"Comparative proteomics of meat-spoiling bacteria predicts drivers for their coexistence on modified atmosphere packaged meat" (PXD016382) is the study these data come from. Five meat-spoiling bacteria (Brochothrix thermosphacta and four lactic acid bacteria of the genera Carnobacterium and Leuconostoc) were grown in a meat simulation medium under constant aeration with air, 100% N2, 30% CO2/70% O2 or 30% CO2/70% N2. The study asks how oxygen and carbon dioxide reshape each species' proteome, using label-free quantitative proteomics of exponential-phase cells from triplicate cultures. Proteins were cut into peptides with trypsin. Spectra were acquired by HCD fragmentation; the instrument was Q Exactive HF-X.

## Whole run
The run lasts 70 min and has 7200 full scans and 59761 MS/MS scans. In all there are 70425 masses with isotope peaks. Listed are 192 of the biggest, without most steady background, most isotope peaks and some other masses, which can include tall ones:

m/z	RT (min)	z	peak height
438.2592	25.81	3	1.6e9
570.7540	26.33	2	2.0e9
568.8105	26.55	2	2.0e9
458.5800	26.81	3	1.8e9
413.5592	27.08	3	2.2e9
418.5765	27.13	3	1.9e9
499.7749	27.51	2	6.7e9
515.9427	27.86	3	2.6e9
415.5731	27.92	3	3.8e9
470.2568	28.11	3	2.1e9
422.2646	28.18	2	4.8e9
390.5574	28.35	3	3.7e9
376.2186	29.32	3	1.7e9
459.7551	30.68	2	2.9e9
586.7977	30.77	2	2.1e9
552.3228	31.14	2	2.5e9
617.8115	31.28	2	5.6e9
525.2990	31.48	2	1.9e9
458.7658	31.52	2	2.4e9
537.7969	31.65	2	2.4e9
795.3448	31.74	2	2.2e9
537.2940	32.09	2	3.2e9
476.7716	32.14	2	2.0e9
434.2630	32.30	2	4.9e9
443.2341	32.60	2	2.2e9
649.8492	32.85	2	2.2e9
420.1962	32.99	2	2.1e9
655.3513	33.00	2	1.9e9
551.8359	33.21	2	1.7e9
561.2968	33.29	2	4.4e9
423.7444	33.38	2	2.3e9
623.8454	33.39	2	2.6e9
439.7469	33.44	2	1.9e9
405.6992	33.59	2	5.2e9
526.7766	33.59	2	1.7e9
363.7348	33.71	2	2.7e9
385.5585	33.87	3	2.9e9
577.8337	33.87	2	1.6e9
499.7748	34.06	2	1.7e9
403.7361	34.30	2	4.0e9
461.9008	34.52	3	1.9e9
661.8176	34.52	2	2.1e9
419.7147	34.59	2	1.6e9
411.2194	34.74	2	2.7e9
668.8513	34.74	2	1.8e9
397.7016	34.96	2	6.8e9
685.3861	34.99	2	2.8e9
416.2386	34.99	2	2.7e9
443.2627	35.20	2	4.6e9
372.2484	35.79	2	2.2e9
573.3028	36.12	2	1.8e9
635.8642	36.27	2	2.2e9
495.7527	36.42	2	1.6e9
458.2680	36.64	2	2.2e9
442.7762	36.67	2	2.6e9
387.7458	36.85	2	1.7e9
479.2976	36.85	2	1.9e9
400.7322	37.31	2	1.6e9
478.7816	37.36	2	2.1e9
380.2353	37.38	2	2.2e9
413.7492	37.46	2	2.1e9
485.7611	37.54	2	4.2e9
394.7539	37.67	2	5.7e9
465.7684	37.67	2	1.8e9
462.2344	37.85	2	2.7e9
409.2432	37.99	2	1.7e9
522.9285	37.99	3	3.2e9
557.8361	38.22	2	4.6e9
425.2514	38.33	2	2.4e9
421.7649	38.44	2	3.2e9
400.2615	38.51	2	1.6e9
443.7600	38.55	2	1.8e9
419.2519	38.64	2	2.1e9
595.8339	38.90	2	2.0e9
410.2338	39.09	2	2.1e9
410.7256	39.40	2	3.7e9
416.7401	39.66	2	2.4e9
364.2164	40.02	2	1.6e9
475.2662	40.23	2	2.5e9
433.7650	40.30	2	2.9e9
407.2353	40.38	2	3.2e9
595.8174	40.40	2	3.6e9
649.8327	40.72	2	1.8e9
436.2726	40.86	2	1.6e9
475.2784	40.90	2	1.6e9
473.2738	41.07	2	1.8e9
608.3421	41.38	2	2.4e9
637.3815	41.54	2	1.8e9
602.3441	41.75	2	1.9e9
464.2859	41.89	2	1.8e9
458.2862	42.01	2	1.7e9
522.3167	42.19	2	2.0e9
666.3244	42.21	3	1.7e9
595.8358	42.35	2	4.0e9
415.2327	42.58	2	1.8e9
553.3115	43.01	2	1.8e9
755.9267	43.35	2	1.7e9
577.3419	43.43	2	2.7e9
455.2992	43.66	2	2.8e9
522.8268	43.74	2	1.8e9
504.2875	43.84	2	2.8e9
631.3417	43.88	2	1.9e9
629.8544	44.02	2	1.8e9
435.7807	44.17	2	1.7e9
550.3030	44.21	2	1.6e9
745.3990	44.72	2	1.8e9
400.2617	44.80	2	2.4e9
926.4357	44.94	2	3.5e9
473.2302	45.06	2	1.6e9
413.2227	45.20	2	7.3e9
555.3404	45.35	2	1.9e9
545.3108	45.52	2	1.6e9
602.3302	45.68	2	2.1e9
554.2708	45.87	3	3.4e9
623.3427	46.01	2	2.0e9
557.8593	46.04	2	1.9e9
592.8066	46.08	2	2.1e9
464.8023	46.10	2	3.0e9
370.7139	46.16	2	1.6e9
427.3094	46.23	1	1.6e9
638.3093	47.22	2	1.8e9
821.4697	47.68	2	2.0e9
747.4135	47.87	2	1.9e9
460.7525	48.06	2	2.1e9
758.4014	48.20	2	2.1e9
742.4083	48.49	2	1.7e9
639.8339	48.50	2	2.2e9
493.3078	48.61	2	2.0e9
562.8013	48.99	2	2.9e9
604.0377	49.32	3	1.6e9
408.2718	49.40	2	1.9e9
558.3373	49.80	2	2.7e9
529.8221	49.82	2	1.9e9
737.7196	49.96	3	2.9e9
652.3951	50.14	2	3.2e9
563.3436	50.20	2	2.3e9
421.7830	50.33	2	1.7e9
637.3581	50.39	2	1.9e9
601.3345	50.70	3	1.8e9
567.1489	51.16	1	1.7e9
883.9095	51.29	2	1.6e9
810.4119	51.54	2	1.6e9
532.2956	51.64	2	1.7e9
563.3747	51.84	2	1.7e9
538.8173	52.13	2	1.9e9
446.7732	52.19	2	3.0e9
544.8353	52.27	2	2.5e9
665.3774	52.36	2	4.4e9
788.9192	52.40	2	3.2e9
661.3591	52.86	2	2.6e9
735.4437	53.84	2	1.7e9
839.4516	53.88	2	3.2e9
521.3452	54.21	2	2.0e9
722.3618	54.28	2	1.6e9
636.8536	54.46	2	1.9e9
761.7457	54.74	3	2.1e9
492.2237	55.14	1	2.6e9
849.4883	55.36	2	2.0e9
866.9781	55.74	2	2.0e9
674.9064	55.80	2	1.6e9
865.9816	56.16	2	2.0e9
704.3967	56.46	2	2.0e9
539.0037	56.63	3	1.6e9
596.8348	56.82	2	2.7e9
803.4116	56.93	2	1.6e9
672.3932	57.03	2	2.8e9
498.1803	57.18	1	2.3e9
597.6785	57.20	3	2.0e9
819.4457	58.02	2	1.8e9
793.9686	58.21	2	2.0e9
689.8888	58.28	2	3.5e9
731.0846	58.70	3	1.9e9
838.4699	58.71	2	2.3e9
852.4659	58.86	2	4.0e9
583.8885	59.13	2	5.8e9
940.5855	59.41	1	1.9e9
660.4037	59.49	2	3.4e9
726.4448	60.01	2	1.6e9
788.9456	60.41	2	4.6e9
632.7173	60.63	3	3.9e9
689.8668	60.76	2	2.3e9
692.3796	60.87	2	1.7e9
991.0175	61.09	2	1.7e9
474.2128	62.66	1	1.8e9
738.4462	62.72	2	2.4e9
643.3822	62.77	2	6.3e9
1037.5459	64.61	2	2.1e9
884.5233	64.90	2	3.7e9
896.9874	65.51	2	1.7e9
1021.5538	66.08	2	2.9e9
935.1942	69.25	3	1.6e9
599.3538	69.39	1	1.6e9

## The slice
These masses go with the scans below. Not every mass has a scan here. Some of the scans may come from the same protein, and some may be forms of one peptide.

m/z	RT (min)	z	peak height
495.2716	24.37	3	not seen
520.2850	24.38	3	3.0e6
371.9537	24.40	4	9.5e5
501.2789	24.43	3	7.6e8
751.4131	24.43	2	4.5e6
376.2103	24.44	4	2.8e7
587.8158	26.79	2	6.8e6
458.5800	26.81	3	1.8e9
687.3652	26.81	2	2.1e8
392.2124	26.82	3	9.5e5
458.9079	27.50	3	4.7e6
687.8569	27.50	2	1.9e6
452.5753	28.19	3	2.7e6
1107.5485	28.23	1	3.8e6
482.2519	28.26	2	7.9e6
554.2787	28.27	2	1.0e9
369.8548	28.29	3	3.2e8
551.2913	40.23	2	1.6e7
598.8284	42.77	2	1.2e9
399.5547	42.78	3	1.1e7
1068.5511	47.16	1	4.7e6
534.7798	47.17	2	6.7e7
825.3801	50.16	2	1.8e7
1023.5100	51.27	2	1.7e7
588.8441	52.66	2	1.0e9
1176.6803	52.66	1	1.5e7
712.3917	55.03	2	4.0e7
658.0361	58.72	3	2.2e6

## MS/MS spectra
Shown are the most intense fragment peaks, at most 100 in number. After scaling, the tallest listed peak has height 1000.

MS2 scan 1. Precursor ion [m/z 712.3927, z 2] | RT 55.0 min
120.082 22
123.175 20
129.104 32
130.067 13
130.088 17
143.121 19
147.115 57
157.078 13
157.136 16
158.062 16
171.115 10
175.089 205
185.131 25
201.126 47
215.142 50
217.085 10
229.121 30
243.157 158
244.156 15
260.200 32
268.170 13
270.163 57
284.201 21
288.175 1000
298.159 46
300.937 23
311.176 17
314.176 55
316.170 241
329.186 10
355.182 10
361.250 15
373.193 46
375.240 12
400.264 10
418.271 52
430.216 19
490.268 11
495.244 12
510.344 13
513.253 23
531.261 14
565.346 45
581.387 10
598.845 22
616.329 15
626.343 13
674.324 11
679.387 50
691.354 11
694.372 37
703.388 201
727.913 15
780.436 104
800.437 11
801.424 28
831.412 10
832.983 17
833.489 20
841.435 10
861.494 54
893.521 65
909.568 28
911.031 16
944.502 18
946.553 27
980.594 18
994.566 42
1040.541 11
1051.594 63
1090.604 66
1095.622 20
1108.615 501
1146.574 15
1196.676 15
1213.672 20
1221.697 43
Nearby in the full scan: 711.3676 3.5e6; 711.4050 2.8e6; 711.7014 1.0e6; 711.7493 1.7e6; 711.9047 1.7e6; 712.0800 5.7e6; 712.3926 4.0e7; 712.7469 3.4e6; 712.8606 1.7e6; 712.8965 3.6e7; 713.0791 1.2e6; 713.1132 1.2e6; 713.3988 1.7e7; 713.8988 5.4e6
What each peak is: y(1) +K at 147.115 | y(2) +I at 260.200 | y(3) +T at 361.250 | y(4) +G at 418.271 | y(5) +F at 565.346 | y(6) +N at 679.387 | y(7) +T at 780.436 | y(8) +L at 893.521 | y(9) +T at 994.566 | y(10) +G at 1051.594 | y(11) +G at 1108.615 | y(12) +L at 1221.697 | b(2) +W(+15.99)L at 316.170 | b(3) +G at 373.193 | b(4) +G at 430.216 | b(5) +T at 531.261 | y(1)-H2O at 129.104 | y(1)-NH3 at 130.088 | y(4)-H2O at 400.264 | y(11)-H2O at 1090.604 | b(2)-H2O at 298.159 | b(3)-H2O at 355.182 | b(5)-H2O at 513.253 | b(6)-H2O at 626.343 | b(8)-H2O at 841.435 | b(11)-H2O at 1146.574 | a(1) at 175.089 | a(2) at 288.175 | p-H2O++ at 703.388 | int. LG-CO at 143.121 | int. LG at 171.115 | int. TL at 215.142 | int. LTN-H2O at 311.176 | int. LTN at 329.186 | F immonium at 120.082
Candidates:
1) W(+15.99)LGGTLTNFGTIK [90%]
From: Small ribosomal subunit protein uS2 (rpsB, A0A1D2K665)

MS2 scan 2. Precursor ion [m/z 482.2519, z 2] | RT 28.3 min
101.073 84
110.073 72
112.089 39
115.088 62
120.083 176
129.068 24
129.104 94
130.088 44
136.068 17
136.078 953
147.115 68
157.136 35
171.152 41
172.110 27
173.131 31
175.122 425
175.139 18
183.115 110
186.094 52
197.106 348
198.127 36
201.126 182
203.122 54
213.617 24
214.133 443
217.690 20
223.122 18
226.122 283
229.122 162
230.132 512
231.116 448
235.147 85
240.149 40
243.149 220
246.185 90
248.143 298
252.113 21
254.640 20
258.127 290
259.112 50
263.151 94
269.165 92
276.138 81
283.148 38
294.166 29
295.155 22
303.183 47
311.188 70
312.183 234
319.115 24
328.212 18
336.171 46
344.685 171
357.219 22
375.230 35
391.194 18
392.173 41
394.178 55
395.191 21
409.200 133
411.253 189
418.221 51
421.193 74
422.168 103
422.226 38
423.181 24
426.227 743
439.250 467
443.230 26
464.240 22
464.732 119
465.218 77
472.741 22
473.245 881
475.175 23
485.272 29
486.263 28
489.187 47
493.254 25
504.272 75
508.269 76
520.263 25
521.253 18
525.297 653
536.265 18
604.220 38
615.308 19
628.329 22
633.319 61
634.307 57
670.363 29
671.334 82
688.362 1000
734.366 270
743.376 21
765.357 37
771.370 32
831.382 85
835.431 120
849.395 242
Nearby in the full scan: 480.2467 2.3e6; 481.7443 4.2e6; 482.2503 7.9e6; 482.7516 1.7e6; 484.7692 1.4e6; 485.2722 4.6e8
What each peak is: y(1) +R at 175.122 | y(2) +H at 312.183 | y(3) +N at 426.227 | y(4) +V at 525.297 | y(4)++ at 263.151 | y(5) +Y at 688.362 | y(5)++ at 344.685 | y(6) +F at 835.431 | y(6)++ at 418.221 | b(2) +QF at 276.138 | b(6)++ at 395.191 | y(2)-NH3 at 295.155 | y(3)-NH3 at 409.200 | y(4)-NH3 at 508.269 | y(4)-NH3++ at 254.640 | y(5)-NH3 at 671.334 | y(5)-NH3++ at 336.171 | b(2)-H2O at 258.127 | b(2)-NH3 at 259.112 | b(3)-H2O at 421.193 | b(4)-H2O at 520.263 | b(5)-H2O at 634.307 | b(6)-H2O at 771.370 | a(1) at 101.073 | a(2) at 248.143 | p-H2O++ at 473.245 | int. NH at 252.113 | H immonium at 110.073 | R-NH3 immonium at 112.089 | F immonium at 120.083 | Y immonium at 136.078
Candidates:
1) QFYVNHR [99%]
From: Small ribosomal subunit protein uS2 (rpsB, A0A1D2K665)

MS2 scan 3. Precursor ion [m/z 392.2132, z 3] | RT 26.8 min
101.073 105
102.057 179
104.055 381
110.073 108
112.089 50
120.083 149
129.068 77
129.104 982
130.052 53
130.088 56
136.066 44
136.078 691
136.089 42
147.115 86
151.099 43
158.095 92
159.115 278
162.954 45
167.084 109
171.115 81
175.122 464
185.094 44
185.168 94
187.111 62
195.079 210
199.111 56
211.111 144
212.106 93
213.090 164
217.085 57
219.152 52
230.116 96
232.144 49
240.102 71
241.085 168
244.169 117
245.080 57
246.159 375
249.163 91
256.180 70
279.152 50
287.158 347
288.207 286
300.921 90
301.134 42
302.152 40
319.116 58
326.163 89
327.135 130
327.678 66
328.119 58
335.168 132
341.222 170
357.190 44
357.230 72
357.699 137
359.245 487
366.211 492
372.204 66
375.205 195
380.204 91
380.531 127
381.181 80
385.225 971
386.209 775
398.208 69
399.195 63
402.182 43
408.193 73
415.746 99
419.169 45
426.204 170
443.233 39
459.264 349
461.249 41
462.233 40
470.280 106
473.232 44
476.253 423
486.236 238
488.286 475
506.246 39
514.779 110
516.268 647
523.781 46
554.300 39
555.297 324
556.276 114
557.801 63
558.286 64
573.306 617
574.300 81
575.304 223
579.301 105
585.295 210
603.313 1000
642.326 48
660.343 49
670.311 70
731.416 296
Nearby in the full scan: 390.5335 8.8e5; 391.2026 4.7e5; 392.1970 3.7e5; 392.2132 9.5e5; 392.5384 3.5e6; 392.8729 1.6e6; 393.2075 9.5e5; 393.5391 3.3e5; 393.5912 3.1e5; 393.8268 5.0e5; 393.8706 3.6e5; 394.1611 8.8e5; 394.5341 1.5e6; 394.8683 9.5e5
What each peak is: y(1) +R at 175.122 | y(2) +I at 288.207 | y(3) +A at 359.245 | y(4) +E at 488.286 | y(5) +D at 603.313 | y(6) +K at 731.416 | y(6)++ at 366.211 | y(7)++ +V at 415.746 | y(8)++ +S at 459.264 | y(9)++ +E at 523.781 | y(1)-NH3 at 158.095 | y(4)-H2O at 470.280 | y(6)-NH3++ at 357.699 | y(9)-H2O++ at 514.779 | b(2)-H2O at 240.102 | b(2)-NH3 at 241.085 | b(3)-H2O at 327.135 | b(3)-NH3 at 328.119 | b(4)-H2O at 426.204 | b(5)-H2O at 554.300 | b(6)-NH3 at 670.311 | b(6)-H2O++ at 335.168 | a(1) at 101.073 | a(2) at 230.116 | p-H2O+++ at 386.209 | E immonium at 102.057 | R-NH3 immonium at 112.089
Candidates:
1) QESVKDEAIR [99%]
From: Small ribosomal subunit protein uS2 (rpsB, A0A1D2K665)

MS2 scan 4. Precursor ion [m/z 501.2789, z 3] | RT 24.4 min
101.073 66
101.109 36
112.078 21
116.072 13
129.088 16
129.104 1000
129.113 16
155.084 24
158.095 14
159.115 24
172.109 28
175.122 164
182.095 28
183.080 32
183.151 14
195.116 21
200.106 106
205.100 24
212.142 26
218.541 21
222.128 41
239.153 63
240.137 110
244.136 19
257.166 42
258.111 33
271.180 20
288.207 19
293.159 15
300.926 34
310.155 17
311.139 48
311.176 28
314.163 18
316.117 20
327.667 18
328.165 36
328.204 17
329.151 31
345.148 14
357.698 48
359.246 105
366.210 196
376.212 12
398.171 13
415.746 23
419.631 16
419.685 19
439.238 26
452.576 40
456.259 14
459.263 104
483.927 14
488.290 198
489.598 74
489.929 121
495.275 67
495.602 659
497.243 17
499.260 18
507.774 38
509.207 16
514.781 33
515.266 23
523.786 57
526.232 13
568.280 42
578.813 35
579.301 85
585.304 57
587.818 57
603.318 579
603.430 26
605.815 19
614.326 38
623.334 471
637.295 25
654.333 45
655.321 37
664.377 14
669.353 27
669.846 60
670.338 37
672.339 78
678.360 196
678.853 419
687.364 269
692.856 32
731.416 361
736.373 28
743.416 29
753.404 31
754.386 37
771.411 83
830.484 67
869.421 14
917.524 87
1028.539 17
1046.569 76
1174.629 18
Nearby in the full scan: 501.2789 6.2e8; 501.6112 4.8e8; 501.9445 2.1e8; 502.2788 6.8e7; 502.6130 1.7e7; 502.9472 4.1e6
Compared with scan 3, the neutral mass is about 327.20 Da heavier. Shared peaks include scan 3's y(3), y(4), y(5), y(6), y(6)++, y(7)++, y(8)++ and y(9)++.
What each peak is: y(1) +R at 175.122 | y(2) +I at 288.207 | y(3) +A at 359.246 | y(4) +E at 488.290 | y(5) +D at 603.318 | y(6) +K at 731.416 | y(6)++ at 366.210 | y(7) +V at 830.484 | y(7)++ at 415.746 | y(8) +S at 917.524 | y(8)++ at 459.263 | y(9) +E at 1046.569 | y(9)++ at 523.786 | y(10) +Q at 1174.629 | y(10)++ at 587.818 | y(11)++ +A at 623.334 | y(12)++ +Q at 687.364 | b(2) +KQ at 257.166 | b(2)++ at 129.088 | b(3) +A at 328.204 | b(4) +Q at 456.259 | b(5) +E at 585.304 | b(5)++ at 293.159 | b(6) +S at 672.339 | b(7) +V at 771.411 | b(9)++ +KD at 507.774 | y(1)-NH3 at 158.095 | y(2)-NH3 at 271.180 | y(6)-NH3++ at 357.698 | y(9)-H2O at 1028.539 | y(9)-H2O++ at 514.781 | y(9)-NH3++ at 515.266 | y(10)-H2O++ at 578.813 | y(10)-NH3++ at 579.301 | y(11)-H2O++ at 614.326 | y(12)-H2O++ at 678.360 | y(12)-NH3++ at 678.853 | b(2)-H2O at 239.153 | b(2)-NH3 at 240.137 | b(3)-NH3 at 311.176 | b(4)-NH3 at 439.238 | b(5)-NH3 at 568.280 | b(6)-H2O at 654.333 | b(6)-NH3 at 655.321 | b(6)-H2O++ at 327.667 | b(6)-NH3++ at 328.165 | b(7)-H2O at 753.404 | b(7)-NH3 at 754.386 | b(9)-NH3++ at 499.260 | a(1) at 101.109 | a(7) at 743.416 | p-H2O+++ at 495.275 | p-NH3+++ at 495.602 | int. QA-CO at 172.109 | int. QA at 200.106 | int. QE at 258.111 | int. AQE-H2O at 311.139 | int. DEA at 316.117 | int. AQE at 329.151 | int. QES at 345.148 | Q immonium at 101.073
Candidates:
1) KQAQESVKDEAIR [99%]
From: Small ribosomal subunit protein uS2 (rpsB, A0A1D2K665)

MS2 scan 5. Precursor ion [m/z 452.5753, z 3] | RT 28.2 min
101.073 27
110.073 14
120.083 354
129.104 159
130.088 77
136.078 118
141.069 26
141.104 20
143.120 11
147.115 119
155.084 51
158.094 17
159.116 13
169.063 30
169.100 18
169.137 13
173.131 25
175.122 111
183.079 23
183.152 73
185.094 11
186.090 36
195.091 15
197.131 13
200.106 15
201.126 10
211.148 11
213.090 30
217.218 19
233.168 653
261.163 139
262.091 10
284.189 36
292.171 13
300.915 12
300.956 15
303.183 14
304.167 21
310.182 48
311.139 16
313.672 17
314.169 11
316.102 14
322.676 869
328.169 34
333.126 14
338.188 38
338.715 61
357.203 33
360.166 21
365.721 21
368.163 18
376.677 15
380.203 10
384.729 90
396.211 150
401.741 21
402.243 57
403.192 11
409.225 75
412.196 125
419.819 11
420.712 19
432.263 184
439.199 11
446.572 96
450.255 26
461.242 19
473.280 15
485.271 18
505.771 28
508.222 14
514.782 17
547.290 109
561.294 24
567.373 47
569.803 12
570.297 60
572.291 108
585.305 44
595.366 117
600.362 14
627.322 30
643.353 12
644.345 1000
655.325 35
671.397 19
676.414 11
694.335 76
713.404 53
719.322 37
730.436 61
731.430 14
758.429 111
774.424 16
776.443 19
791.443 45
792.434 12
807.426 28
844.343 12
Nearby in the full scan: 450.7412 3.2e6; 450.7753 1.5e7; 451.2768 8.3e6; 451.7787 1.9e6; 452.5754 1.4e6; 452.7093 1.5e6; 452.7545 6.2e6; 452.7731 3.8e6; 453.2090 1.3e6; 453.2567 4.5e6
What each peak is: y(1) +R at 175.122 | y(5) at 585.305 | y(6) +K at 713.404 | y(6)++ at 357.203 | y(8)++ +SV at 450.255 | y(9)++ +E at 514.782 | b(2) +QA at 200.106 | b(3) +Q at 328.169 | y(1)-NH3 at 158.094 | y(9)-H2O++ at 505.771 | y(10)-H2O++ at 569.803 | y(10)-NH3++ at 570.297 | b(2)-NH3 at 183.079 | b(3)-NH3 at 311.139 | b(4)-H2O at 439.199 | a(1) at 101.073 | p-H2O+++ at 446.572
Candidates:
1) QAQESVKD(-18.01)EAIR [25%]
2) QAQESVKDE(-18.01)AIR [10%]
From: Small ribosomal subunit protein uS2 (rpsB, A0A1D2K665), if the peptide is right

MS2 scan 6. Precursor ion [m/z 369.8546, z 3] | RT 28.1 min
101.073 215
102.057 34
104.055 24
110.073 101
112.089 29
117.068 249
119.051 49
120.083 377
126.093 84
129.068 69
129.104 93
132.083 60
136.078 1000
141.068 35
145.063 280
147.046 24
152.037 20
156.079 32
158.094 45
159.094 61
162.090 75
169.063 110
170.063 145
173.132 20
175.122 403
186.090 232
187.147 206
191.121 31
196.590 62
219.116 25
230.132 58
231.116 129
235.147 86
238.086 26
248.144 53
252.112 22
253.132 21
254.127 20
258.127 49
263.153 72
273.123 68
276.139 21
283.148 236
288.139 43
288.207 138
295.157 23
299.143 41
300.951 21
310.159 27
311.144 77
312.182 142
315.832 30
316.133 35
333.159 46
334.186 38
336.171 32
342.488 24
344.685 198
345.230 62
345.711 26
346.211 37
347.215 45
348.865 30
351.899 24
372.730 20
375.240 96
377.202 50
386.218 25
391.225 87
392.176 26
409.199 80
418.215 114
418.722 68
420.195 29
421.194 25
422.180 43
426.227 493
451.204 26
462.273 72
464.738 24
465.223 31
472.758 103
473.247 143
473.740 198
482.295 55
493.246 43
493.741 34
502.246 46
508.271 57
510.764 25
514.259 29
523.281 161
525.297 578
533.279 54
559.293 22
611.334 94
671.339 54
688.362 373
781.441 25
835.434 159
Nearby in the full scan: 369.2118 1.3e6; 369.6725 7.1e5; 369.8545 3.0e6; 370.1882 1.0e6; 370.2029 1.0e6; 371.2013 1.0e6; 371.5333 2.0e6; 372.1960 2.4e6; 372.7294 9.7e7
Against scan 2, the neutral mass is about 144.05 Da heavier. Shared peaks include scan 2's y(1), y(2), y(3), y(4), y(4)++, y(5), y(5)++ and y(6). Moved by the same mass: that scan's b(2) to 420.195 (b(4) here).
What each peak is: y(1) +R at 175.122 | y(2) +H at 312.182 | y(3) +N at 426.227 | y(4) +V at 525.297 | y(4)++ at 263.153 | y(5) +Y at 688.362 | y(5)++ at 344.685 | y(6) +F at 835.434 | y(8)++ +GQ at 510.764 | b(2) +SG at 145.063 | b(3) +Q at 273.123 | b(4) +F at 420.195 | y(1)-NH3 at 158.094 | y(2)-NH3 at 295.157 | y(3)-NH3 at 409.199 | y(4)-NH3 at 508.271 | y(5)-NH3 at 671.339 | y(5)-NH3++ at 336.171 | y(7)-NH3++ at 473.740 | y(8)-NH3++ at 502.246 | a(2) at 117.068 | int. GQ at 186.090 | int. QF-CO at 248.144 | int. NH at 252.112 | int. QF at 276.139 | int. FY-CO at 283.148 | int. FY at 311.144 | int. GQF at 333.159 | Q immonium at 101.073 | H immonium at 110.073 | R-NH3 immonium at 112.089 | F immonium at 120.083 | Y immonium at 136.078
Candidates:
1) SGQFYVNHR [99%]
From: Small ribosomal subunit protein uS2 (rpsB, A0A1D2K665)

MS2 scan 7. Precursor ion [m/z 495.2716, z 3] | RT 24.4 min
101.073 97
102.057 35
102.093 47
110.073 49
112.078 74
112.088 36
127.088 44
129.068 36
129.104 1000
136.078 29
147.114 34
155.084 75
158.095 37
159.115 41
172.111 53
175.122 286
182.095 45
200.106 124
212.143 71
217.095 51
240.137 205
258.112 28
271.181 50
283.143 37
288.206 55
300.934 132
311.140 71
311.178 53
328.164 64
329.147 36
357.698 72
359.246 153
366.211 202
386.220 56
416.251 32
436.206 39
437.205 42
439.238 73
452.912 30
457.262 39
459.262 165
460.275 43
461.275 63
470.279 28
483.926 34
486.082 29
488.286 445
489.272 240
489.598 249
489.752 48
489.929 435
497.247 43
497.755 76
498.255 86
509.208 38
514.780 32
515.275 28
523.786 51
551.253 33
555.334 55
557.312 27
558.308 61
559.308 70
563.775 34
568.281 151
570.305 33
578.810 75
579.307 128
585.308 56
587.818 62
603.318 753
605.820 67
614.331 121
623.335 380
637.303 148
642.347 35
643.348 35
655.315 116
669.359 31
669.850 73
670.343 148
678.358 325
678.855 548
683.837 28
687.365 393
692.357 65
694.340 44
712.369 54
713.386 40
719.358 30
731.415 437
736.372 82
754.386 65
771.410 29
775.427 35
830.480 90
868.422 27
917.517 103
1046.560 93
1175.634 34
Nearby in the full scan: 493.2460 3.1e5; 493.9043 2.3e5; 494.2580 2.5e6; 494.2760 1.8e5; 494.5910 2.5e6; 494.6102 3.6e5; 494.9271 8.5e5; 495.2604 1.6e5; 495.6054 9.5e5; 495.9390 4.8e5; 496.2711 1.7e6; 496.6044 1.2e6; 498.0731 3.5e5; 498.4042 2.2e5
What each peak is: no assignments
Candidates: not identified

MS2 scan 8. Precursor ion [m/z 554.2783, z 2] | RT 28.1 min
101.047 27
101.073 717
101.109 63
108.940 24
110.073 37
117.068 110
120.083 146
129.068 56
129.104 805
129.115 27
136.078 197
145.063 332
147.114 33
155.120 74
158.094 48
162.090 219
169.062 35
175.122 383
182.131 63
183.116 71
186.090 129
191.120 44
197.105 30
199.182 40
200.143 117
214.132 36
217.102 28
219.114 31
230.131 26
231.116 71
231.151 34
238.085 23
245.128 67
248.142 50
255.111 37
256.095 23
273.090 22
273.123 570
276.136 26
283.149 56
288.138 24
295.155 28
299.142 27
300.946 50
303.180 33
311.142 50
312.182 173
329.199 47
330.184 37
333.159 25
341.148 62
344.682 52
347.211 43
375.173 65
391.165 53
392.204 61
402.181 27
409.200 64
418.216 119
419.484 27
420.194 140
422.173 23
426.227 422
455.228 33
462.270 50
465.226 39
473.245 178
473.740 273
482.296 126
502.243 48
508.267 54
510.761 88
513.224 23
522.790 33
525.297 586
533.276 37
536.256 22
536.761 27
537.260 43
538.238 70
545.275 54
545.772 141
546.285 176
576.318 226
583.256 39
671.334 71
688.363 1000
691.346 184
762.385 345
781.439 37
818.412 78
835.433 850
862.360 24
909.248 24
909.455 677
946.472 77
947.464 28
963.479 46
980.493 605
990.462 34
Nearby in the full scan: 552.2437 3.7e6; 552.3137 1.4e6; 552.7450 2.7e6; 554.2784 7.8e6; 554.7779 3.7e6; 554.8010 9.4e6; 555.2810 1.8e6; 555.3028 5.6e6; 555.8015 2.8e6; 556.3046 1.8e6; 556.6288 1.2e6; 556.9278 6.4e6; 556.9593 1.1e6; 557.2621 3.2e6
The same neutral mass as scan 6, in a different charge state and at about the same time. Recurring here: that scan's y(1), y(2), y(3), y(4), y(5), y(5)++, y(6) and y(8)++.
What each peak is: y(1) +R at 175.122 | y(2) +H at 312.182 | y(3) +N at 426.227 | y(4) +V at 525.297 | y(5) +Y at 688.363 | y(5)++ at 344.682 | y(6) +F at 835.433 | y(6)++ at 418.216 | y(8)++ +GQ at 510.761 | b(2) +SG at 145.063 | b(3) +Q at 273.123 | b(4) +F at 420.194 | b(5) +Y at 583.256 | y(1)-NH3 at 158.094 | y(2)-NH3 at 295.155 | y(3)-NH3 at 409.200 | y(4)-NH3 at 508.267 | y(5)-NH3 at 671.334 | y(6)-NH3 at 818.412 | y(7)-NH3 at 946.472 | y(7)-NH3++ at 473.740 | y(8)-NH3++ at 502.243 | b(3)-H2O at 255.111 | b(3)-NH3 at 256.095 | b(4)-H2O at 402.181 | a(2) at 117.068 | a(3) at 245.128 | p-H2O++ at 545.275 | int. GQ at 186.090 | int. QF-CO at 248.142 | int. QF at 276.136 | int. FY-CO at 283.149 | int. FY at 311.142 | int. GQF at 333.159 | Q immonium at 101.073 | H immonium at 110.073 | F immonium at 120.083 | R immonium at 129.115 | Y immonium at 136.078
Candidates:
1) SGQFYVNHR [99%]
From: Small ribosomal subunit protein uS2 (rpsB, A0A1D2K665)
Probable co-eluting peptide: KAFADNSSLR [z=2] - b(2) at 200.143 | b(3) at 347.211 | y(4) at 462.270 | b(5) at 533.276 | y(5) at 576.318 | y(6) at 691.346 | y(7) at 762.385 | y(8) at 909.455 | y(9) at 980.493

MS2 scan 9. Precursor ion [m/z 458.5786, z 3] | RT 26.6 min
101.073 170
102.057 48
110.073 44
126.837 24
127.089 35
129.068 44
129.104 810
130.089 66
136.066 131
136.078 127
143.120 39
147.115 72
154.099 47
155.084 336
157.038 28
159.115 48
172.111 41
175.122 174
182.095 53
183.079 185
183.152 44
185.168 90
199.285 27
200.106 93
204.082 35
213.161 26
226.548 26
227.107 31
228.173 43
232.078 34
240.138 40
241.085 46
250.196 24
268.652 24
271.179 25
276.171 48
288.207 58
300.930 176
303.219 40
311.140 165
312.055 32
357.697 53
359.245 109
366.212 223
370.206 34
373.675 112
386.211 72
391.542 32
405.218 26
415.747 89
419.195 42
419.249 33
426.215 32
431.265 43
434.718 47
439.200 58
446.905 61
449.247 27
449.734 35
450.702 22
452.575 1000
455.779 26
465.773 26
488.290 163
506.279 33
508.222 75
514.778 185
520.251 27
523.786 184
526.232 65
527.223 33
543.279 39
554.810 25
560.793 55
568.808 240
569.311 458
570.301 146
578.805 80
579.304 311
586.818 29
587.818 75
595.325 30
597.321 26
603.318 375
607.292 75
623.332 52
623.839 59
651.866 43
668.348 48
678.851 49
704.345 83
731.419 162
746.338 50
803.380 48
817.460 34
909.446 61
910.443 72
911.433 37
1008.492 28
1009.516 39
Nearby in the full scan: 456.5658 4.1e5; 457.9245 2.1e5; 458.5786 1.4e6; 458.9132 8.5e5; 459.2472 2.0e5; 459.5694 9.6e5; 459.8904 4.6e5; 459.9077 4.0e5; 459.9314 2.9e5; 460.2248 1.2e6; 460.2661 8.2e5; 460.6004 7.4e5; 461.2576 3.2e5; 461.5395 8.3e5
Relative to scan 4, the neutral mass is about 128.10 Da lighter. Shared peaks include that scan's y(4), y(5), y(6), y(6)++, y(7)++, y(9)++, y(10)++ and y(11)++. Shifted by that mass: that scan's b(3) to 200.106 (b(2) here).
What each peak is: y(1) +R at 175.122 | y(2) +I at 288.207 | y(3) +A at 359.245 | y(4) +E at 488.290 | y(5) +D at 603.318 | y(6) +K at 731.419 | y(6)++ at 366.212 | y(7)++ +V at 415.747 | y(9)++ +ES at 523.786 | y(10)++ +Q at 587.818 | y(11)++ +A at 623.332 | b(2) +QA at 200.106 | b(7)++ at 386.211 | y(2)-NH3 at 271.179 | y(6)-NH3++ at 357.697 | y(9)-H2O++ at 514.778 | y(10)-H2O++ at 578.805 | y(10)-NH3++ at 579.304 | b(2)-H2O at 182.095 | b(2)-NH3 at 183.079 | b(3)-NH3 at 311.140 | b(4)-H2O at 439.200 | b(5)-H2O at 526.232 | b(5)-NH3 at 527.223 | b(8)-H2O++ at 434.718 | a(1) at 101.073 | a(2) at 172.111 | p-H2O+++ at 452.575 | int. VK at 228.173 | E immonium at 102.057 | y(11)++ M+1 at 623.839
Candidates:
1) QAQESVKDEAIR [99%]
From: Small ribosomal subunit protein uS2 (rpsB, A0A1D2K665)

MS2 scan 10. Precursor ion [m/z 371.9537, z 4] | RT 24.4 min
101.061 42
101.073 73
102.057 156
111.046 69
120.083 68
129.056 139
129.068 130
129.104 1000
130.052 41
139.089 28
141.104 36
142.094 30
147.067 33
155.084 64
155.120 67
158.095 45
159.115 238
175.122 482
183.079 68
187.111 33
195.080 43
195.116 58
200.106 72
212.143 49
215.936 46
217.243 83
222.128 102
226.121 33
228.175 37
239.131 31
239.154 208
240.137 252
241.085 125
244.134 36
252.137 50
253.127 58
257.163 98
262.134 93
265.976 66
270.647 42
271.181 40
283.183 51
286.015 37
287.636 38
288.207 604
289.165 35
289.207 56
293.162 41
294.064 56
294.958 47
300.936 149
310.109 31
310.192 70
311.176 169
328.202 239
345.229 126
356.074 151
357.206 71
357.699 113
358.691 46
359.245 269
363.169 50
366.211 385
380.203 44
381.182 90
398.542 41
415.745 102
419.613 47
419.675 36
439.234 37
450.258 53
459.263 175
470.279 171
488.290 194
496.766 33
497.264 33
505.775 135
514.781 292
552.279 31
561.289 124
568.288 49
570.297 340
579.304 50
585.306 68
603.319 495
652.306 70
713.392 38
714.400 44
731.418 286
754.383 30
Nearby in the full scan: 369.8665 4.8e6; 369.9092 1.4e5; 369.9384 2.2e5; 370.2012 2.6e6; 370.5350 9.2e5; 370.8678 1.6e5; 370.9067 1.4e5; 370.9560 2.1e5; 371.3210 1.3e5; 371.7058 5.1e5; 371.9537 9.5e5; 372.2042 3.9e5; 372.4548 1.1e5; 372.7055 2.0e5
Against scan 4, the neutral mass is about 17.03 Da lighter. The peaks in common include that scan's y(2), y(3), y(4), y(5), y(6), y(6)++, y(7)++ and y(8)++. Shifted by that mass, divided by the ion's charge: scan 4's b(4) to 439.234, b(7) to 754.383, y(10)++ to 579.304.
What each peak is: y(1) +R at 175.122 | y(2) +I at 288.207 | y(3) +A at 359.245 | y(4) +E at 488.290 | y(5) +D at 603.319 | y(6) +K at 731.418 | y(6)++ at 366.211 | y(7)++ +V at 415.745 | y(8)++ +S at 459.263 | y(10)++ +Q(-17.03)E at 579.304 | b(2) +KQ at 257.163 | b(3) +A at 328.202 | b(4) +Q(-17.03) at 439.234 | b(7) +ESV at 754.383 | y(1)-NH3 at 158.095 | y(2)-NH3 at 271.181 | y(4)-H2O at 470.279 | y(5)-H2O at 585.306 | y(6)-H2O++ at 357.206 | y(6)-NH3++ at 357.699 | y(8)-H2O++ at 450.258 | y(9)-H2O++ at 514.781 | y(10)-H2O++ at 570.297 | b(2)-H2O at 239.154 | b(2)-NH3 at 240.137 | b(2)-H2O++ at 120.083 | b(3)-H2O at 310.192 | b(3)-NH3 at 311.176 | int. AQ(-17.03)-CO at 155.084 | int. SV-CO at 159.115 | int. AQ(-17.03) at 183.079 | int. SV at 187.111 | int. QA at 200.106 | int. VK at 228.175 | int. Q(-17.03)E at 241.085 | int. KD at 244.134 | Q immonium at 101.073 | E immonium at 102.057
Candidates:
1) KQAQ(-17.03)ESVKDEAIR [75%]
From: Small ribosomal subunit protein uS2 (rpsB, A0A1D2K665), if the peptide is right

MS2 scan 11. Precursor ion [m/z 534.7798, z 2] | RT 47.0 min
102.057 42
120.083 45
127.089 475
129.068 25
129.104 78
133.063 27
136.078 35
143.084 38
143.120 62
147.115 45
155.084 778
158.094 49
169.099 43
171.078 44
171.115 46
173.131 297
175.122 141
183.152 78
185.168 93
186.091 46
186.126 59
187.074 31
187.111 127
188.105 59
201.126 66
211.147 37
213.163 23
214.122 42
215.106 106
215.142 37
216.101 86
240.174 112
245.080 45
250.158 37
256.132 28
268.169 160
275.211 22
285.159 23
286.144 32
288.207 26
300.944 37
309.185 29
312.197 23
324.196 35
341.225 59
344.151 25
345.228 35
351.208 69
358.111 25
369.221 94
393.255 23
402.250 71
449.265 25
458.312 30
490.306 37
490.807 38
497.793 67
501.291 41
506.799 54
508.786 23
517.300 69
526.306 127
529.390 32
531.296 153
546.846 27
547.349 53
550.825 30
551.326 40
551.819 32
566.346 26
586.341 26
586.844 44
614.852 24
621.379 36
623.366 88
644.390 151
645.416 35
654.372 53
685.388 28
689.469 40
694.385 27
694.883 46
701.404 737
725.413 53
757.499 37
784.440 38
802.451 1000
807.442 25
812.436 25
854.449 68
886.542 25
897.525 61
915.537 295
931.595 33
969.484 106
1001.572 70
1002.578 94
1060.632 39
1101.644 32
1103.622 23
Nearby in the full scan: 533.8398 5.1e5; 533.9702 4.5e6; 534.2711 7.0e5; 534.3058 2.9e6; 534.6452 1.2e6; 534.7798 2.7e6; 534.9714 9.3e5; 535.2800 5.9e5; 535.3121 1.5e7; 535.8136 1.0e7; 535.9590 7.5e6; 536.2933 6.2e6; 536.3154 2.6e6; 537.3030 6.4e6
What each peak is: y(1) +K at 147.115 | y(3) +FV at 393.255 | y(5) +FN at 654.372 | y(6) +A at 725.413 | y(7) +E at 854.449 | y(8) +D at 969.484 | b(2) +VD at 215.106 | b(3) +E at 344.151 | y(1)-H2O at 129.104 | a(2) at 187.111 | E immonium at 102.057 | F immonium at 120.083
Candidates:
1) VDEAFNFVK [90%]
From: Small ribosomal subunit protein uS2 (rpsB, A0A1D2K665)
Probable co-eluting peptide: GPLTGLENIR [z=2] - b(2) at 155.084 | y(1) at 175.122 | b(3) at 268.169 | y(2) at 288.207 | b(4) at 369.221 | y(3) at 402.250 | y(4) at 531.296 | y(6) at 701.404 | y(7) at 802.451 | y(8) at 915.537

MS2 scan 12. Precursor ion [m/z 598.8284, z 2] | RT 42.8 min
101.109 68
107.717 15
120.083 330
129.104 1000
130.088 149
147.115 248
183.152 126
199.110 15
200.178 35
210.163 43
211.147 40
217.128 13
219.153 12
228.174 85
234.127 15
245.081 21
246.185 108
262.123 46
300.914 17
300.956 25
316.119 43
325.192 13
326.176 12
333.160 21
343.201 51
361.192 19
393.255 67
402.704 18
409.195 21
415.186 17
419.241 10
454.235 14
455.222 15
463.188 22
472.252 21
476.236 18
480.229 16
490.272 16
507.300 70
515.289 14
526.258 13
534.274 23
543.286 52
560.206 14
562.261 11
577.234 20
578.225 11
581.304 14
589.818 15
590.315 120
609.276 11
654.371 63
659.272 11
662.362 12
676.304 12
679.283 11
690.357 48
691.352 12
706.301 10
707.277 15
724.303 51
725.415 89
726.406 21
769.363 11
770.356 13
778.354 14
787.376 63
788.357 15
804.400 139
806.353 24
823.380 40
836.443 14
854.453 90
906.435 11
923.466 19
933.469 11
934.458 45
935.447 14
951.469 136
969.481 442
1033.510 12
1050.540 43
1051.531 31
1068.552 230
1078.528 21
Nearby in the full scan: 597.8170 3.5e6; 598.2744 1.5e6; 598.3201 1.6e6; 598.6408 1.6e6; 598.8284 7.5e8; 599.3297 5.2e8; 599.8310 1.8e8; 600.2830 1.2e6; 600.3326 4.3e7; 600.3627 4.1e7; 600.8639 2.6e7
Against scan 11, the neutral mass is about 128.10 Da heavier. Recurring here: that scan's y(1), y(3), y(5), y(6), y(7) and y(8). Moved by the same mass: scan 11's b(2) to 343.201 (b(3) here), b(3) to 472.252 (b(4) here).
What each peak is: y(1) +K at 147.115 | y(2) +V at 246.185 | y(3) +F at 393.255 | y(4) +N at 507.300 | y(5) +F at 654.371 | y(6) +A at 725.415 | y(7) +E at 854.453 | y(8) +D at 969.481 | y(9) +V at 1068.552 | b(2) +KV at 228.174 | b(3) +D at 343.201 | b(4) +E at 472.252 | b(5) +A at 543.286 | b(6) +F at 690.357 | b(7) +N at 804.400 | b(7)++ at 402.704 | b(8) +F at 951.469 | b(8)++ at 476.236 | b(9) +V at 1050.540 | y(1)-H2O at 129.104 | y(1)-NH3 at 130.088 | y(4)-NH3 at 490.272 | y(7)-H2O at 836.443 | y(9)-NH3 at 1051.531 | b(2)-H2O at 210.163 | b(2)-NH3 at 211.147 | b(3)-H2O at 325.192 | b(3)-NH3 at 326.176 | b(4)-H2O at 454.235 | b(4)-NH3 at 455.222 | b(5)-NH3 at 526.258 | b(7)-NH3 at 787.376 | b(8)-H2O at 933.469 | b(9)-NH3 at 1033.510 | a(1) at 101.109 | a(2) at 200.178 | a(5) at 515.289 | a(6) at 662.362 | p-H2O++ at 589.818 | p-NH3++ at 590.315 | int. FN-CO at 234.127 | int. DE at 245.081 | int. FN at 262.123 | int. DEA at 316.119 | int. AFN at 333.160 | int. NFV at 361.192 | int. FNF at 409.195 | int. VDEA at 415.186 | int. DEAF at 463.188 | int. AFNF at 480.229 | F immonium at 120.083
Candidates:
1) KVDEAFNFVK [99%]
From: Small ribosomal subunit protein uS2 (rpsB, A0A1D2K665)

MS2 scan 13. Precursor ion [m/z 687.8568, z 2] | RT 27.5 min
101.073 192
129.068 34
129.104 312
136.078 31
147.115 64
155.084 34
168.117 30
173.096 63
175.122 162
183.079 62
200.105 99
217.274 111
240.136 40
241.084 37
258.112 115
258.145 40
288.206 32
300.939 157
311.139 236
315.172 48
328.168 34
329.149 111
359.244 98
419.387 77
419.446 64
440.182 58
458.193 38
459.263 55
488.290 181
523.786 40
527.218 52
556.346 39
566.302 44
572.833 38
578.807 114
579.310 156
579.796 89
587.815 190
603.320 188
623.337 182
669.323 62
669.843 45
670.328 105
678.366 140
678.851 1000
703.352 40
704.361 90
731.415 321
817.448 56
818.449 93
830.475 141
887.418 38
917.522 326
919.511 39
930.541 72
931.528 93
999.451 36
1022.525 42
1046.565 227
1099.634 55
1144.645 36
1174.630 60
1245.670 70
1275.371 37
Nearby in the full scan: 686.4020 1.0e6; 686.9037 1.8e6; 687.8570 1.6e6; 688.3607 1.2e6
Relative to scan 9, this peptide measures about 0.99 Da heavier. The peaks in common include scan 9's y(2), y(3), y(4), y(5), y(6), y(9)++, y(10)++ and y(11)++.
What each peak is: y(1) +R at 175.122 | y(2) +I at 288.206 | y(3) +A at 359.244 | y(4) +E at 488.290 | y(5) +D at 603.320 | y(6) +K at 731.415 | y(7) +V at 830.475 | y(8) +S at 917.522 | y(8)++ at 459.263 | y(9) +E at 1046.565 | y(9)++ at 523.786 | y(10) +Q at 1174.630 | y(10)++ at 587.815 | y(11) +A at 1245.670 | y(11)++ at 623.337 | b(3) +Q(+0.98)AQ at 329.149 | b(4) +E at 458.193 | b(8) at 887.418 | y(10)-H2O++ at 578.807 | y(10)-NH3++ at 579.310 | b(2)-H2O at 183.079 | b(3)-H2O at 311.139 | b(4)-H2O at 440.182 | b(5)-H2O at 527.218 | b(9)-NH3 at 999.451 | a(2) at 173.096 | p-H2O++ at 678.851 | int. AQ at 200.105 | int. QE at 258.112 | Q immonium at 101.073
Candidates:
1) Q(+0.98)AQESVKDEAIR [99%]
From: Small ribosomal subunit protein uS2 (rpsB, A0A1D2K665)

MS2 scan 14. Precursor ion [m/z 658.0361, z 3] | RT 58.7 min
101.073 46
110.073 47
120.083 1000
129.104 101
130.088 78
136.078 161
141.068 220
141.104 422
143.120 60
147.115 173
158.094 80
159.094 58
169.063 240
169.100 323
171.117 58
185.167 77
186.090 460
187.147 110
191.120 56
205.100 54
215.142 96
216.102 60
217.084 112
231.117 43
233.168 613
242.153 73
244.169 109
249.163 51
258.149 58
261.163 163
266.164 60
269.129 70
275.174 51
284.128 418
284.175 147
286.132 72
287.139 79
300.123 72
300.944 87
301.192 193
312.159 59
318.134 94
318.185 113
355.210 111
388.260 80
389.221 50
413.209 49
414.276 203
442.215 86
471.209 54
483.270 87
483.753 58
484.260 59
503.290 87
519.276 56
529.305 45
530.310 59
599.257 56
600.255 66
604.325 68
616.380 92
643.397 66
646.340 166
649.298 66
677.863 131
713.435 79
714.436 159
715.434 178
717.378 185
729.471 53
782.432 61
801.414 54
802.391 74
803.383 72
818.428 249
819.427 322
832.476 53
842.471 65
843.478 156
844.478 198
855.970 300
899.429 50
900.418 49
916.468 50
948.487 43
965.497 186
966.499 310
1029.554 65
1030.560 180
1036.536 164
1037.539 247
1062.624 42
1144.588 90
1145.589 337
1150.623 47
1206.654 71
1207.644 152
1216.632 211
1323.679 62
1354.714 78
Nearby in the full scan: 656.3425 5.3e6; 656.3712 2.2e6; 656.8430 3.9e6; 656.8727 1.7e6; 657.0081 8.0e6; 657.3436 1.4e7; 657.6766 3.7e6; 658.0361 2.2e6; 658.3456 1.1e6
What each peak is: y(1) +K at 147.115 | y(2) +Q at 275.174 | y(3) +L at 388.260 | y(4) +D at 503.290 | y(5) +I at 616.380 | y(9) at 1062.624 | y(13)++ at 782.432 | y(14)++ +F at 855.970 | b(2) +FI at 261.163 | y(1)-H2O at 129.104 | y(1)-NH3 at 130.088 | y(2)-NH3 at 258.149 | a(2) at 233.168 | Q immonium at 101.073 | F immonium at 120.083 | Y immonium at 136.078
Candidates:
1) FIFTERN(+0.98)GIYIIDLQK selected as M+1 [90%]
From: Small ribosomal subunit protein uS2 (rpsB, A0A1D2K665)

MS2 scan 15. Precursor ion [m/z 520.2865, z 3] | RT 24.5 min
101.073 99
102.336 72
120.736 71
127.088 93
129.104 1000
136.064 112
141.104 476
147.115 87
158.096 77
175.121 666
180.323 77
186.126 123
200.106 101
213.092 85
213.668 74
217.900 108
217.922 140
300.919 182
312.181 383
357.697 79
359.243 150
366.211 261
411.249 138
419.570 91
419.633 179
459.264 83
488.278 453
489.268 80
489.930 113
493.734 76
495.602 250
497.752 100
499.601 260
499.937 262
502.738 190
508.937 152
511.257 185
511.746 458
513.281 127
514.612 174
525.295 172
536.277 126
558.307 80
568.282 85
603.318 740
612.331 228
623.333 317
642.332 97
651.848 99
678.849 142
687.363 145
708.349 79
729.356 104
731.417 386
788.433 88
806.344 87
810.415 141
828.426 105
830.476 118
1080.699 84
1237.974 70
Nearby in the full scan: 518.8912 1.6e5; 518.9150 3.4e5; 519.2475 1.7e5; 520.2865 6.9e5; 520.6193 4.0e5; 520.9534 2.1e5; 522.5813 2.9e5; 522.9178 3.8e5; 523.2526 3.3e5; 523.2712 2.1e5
Against scan 4, this peptide measures about 57.02 Da heavier. Shared peaks include scan 4's y(4), y(5), y(6), y(6)++, y(7), y(8)++, y(11)++ and y(12)++. Moved by the same mass, divided by the ion's charge: scan 4's b(4) to 513.281, b(5) to 642.332, b(6) to 729.356, b(7) to 828.426, b(9)++ to 536.277.
What each peak is: y(1) +R at 175.121 | y(3) +AI at 359.243 | y(4) +E at 488.278 | y(5) +D at 603.318 | y(6) +K at 731.417 | y(6)++ at 366.211 | y(7) +V at 830.476 | y(8)++ +S at 459.264 | y(11)++ +AQE at 623.333 | y(12)++ +Q at 687.363 | b(4) at 513.281 | b(5) +E at 642.332 | b(6) +S at 729.356 | b(7) +V at 828.426 | b(9)++ +KD at 536.277 | y(1)-NH3 at 158.096 | y(6)-NH3++ at 357.697 | y(12)-NH3++ at 678.849 | b(7)-H2O at 810.415 | p-NH3+++ at 514.612 | Q immonium at 101.073
Candidates:
1) K(+57.02)QAQESVKDEAIR [60%]
2) (+57.02)-KQAQESVKDEAIR [30%]
From: Small ribosomal subunit protein uS2 (rpsB, A0A1D2K665)

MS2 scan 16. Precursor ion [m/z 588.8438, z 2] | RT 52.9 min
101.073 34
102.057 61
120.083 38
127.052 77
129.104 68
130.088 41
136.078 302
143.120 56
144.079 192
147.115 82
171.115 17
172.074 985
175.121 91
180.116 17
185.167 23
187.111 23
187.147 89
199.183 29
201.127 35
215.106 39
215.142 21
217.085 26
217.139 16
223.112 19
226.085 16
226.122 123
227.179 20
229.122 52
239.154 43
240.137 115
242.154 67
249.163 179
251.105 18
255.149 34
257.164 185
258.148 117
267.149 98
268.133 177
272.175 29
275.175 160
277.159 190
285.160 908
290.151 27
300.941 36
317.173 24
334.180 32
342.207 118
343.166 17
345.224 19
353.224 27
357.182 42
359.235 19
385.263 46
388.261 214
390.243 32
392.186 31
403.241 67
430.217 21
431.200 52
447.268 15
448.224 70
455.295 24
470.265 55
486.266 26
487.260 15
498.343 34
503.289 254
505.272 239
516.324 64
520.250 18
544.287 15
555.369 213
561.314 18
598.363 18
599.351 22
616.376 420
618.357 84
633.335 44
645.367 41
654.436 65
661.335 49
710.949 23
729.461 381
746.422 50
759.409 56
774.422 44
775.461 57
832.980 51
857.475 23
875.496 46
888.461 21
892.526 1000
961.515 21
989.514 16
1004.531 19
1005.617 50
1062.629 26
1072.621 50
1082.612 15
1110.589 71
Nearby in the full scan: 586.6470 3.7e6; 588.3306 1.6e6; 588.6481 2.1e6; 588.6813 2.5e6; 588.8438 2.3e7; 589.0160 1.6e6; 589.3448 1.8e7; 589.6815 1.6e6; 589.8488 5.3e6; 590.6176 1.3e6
What each peak is: y(1) +K at 147.115 | y(2) +Q at 275.175 | y(3) +L at 388.261 | y(4) +D at 503.289 | y(5) +I at 616.376 | y(6) +I at 729.461 | y(7) +Y at 892.526 | y(8) +I at 1005.617 | y(9) +G at 1062.629 | b(2) +NG at 172.074 | b(3) +I at 285.160 | b(4) +Y at 448.224 | b(5) +I at 561.314 | y(1)-H2O at 129.104 | y(1)-NH3 at 130.088 | y(2)-NH3 at 258.148 | y(4)-NH3 at 486.266 | y(5)-H2O at 598.363 | y(5)-NH3 at 599.351 | y(7)-NH3 at 875.496 | b(3)-H2O at 267.149 | b(3)-NH3 at 268.133 | b(4)-H2O at 430.217 | b(4)-NH3 at 431.200 | b(5)-NH3 at 544.287 | a(2) at 144.079 | a(3) at 257.164 | int. GI-CO at 143.120 | int. GI at 171.115 | int. II-CO at 199.183 | int. ID-CO at 201.127 | int. II at 227.179 | int. ID at 229.122 | int. LQ at 242.154 | int. IY-CO at 249.163 | int. IY at 277.159 | int. GIY at 334.180 | int. IID at 342.207 | int. DLQ at 357.182 | int. IYI at 390.243 | int. GIYI at 447.268 | int. IIDL at 455.295 | int. IDLQ at 470.265 | int. YIID at 505.272 | Q immonium at 101.073 | Y immonium at 136.078
Candidates:
1) NGIYIIDLQK [99%]
From: Small ribosomal subunit protein uS2 (rpsB, A0A1D2K665)
Probable co-eluting peptide: VDEIRPLASEVGILPR [z=3] - y(1) at 175.121 | b(2) at 215.106 | y(2) at 272.175 | y(3) at 385.263 | y(4) at 498.343 | y(5) at 555.369 | y(6) at 654.436 | b(10) at 1110.589

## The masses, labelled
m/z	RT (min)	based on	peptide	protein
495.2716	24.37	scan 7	not assigned	-
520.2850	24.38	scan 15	K(+57.02)QAQESVKDEAIR (site uncertain)	rpsB
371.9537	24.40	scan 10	KQAQ(-17.03)ESVKDEAIR (uncertain)	rpsB, if the peptide is right
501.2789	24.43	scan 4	KQAQESVKDEAIR	rpsB
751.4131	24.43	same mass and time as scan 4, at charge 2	KQAQESVKDEAIR	rpsB
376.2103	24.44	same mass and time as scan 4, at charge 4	KQAQESVKDEAIR	rpsB
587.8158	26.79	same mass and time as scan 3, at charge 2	QESVKDEAIR	rpsB
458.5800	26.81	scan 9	QAQESVKDEAIR	rpsB
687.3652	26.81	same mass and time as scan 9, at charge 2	QAQESVKDEAIR	rpsB
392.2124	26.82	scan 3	QESVKDEAIR	rpsB
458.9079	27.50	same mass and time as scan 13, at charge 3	Q(+0.98)AQESVKDEAIR	rpsB
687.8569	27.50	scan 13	Q(+0.98)AQESVKDEAIR	rpsB
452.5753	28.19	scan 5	QAQESVKD(-18.01)EAIR (only a guess)	rpsB, if the peptide is right
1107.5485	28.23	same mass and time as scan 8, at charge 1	SGQFYVNHR	rpsB
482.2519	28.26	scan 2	QFYVNHR	rpsB
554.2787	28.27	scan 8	SGQFYVNHR	rpsB
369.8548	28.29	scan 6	SGQFYVNHR	rpsB
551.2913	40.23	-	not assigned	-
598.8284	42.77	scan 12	KVDEAFNFVK	rpsB
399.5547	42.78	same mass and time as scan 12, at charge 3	KVDEAFNFVK	rpsB
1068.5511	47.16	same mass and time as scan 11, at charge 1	VDEAFNFVK	rpsB
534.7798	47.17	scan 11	VDEAFNFVK	rpsB
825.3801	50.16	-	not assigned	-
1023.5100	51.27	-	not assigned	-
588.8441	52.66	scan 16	NGIYIIDLQK	rpsB
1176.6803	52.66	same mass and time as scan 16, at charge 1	NGIYIIDLQK	rpsB
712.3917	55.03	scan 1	W(+15.99)LGGTLTNFGTIK	rpsB
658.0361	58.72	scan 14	FIFTERN(+0.98)GIYIIDLQK selected as M+1	rpsB

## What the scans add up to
- Scans 1, 2, 3, 4, 6, 8, 9, 11, 12, 13, 14, 15 and 16: 10 peptides of Small ribosomal subunit protein uS2 (rpsB, A0A1D2K665). These scans cover residues 30-45, 49-58 and 74-108 of its 243 residues. Scans 5 and 10 may belong here too.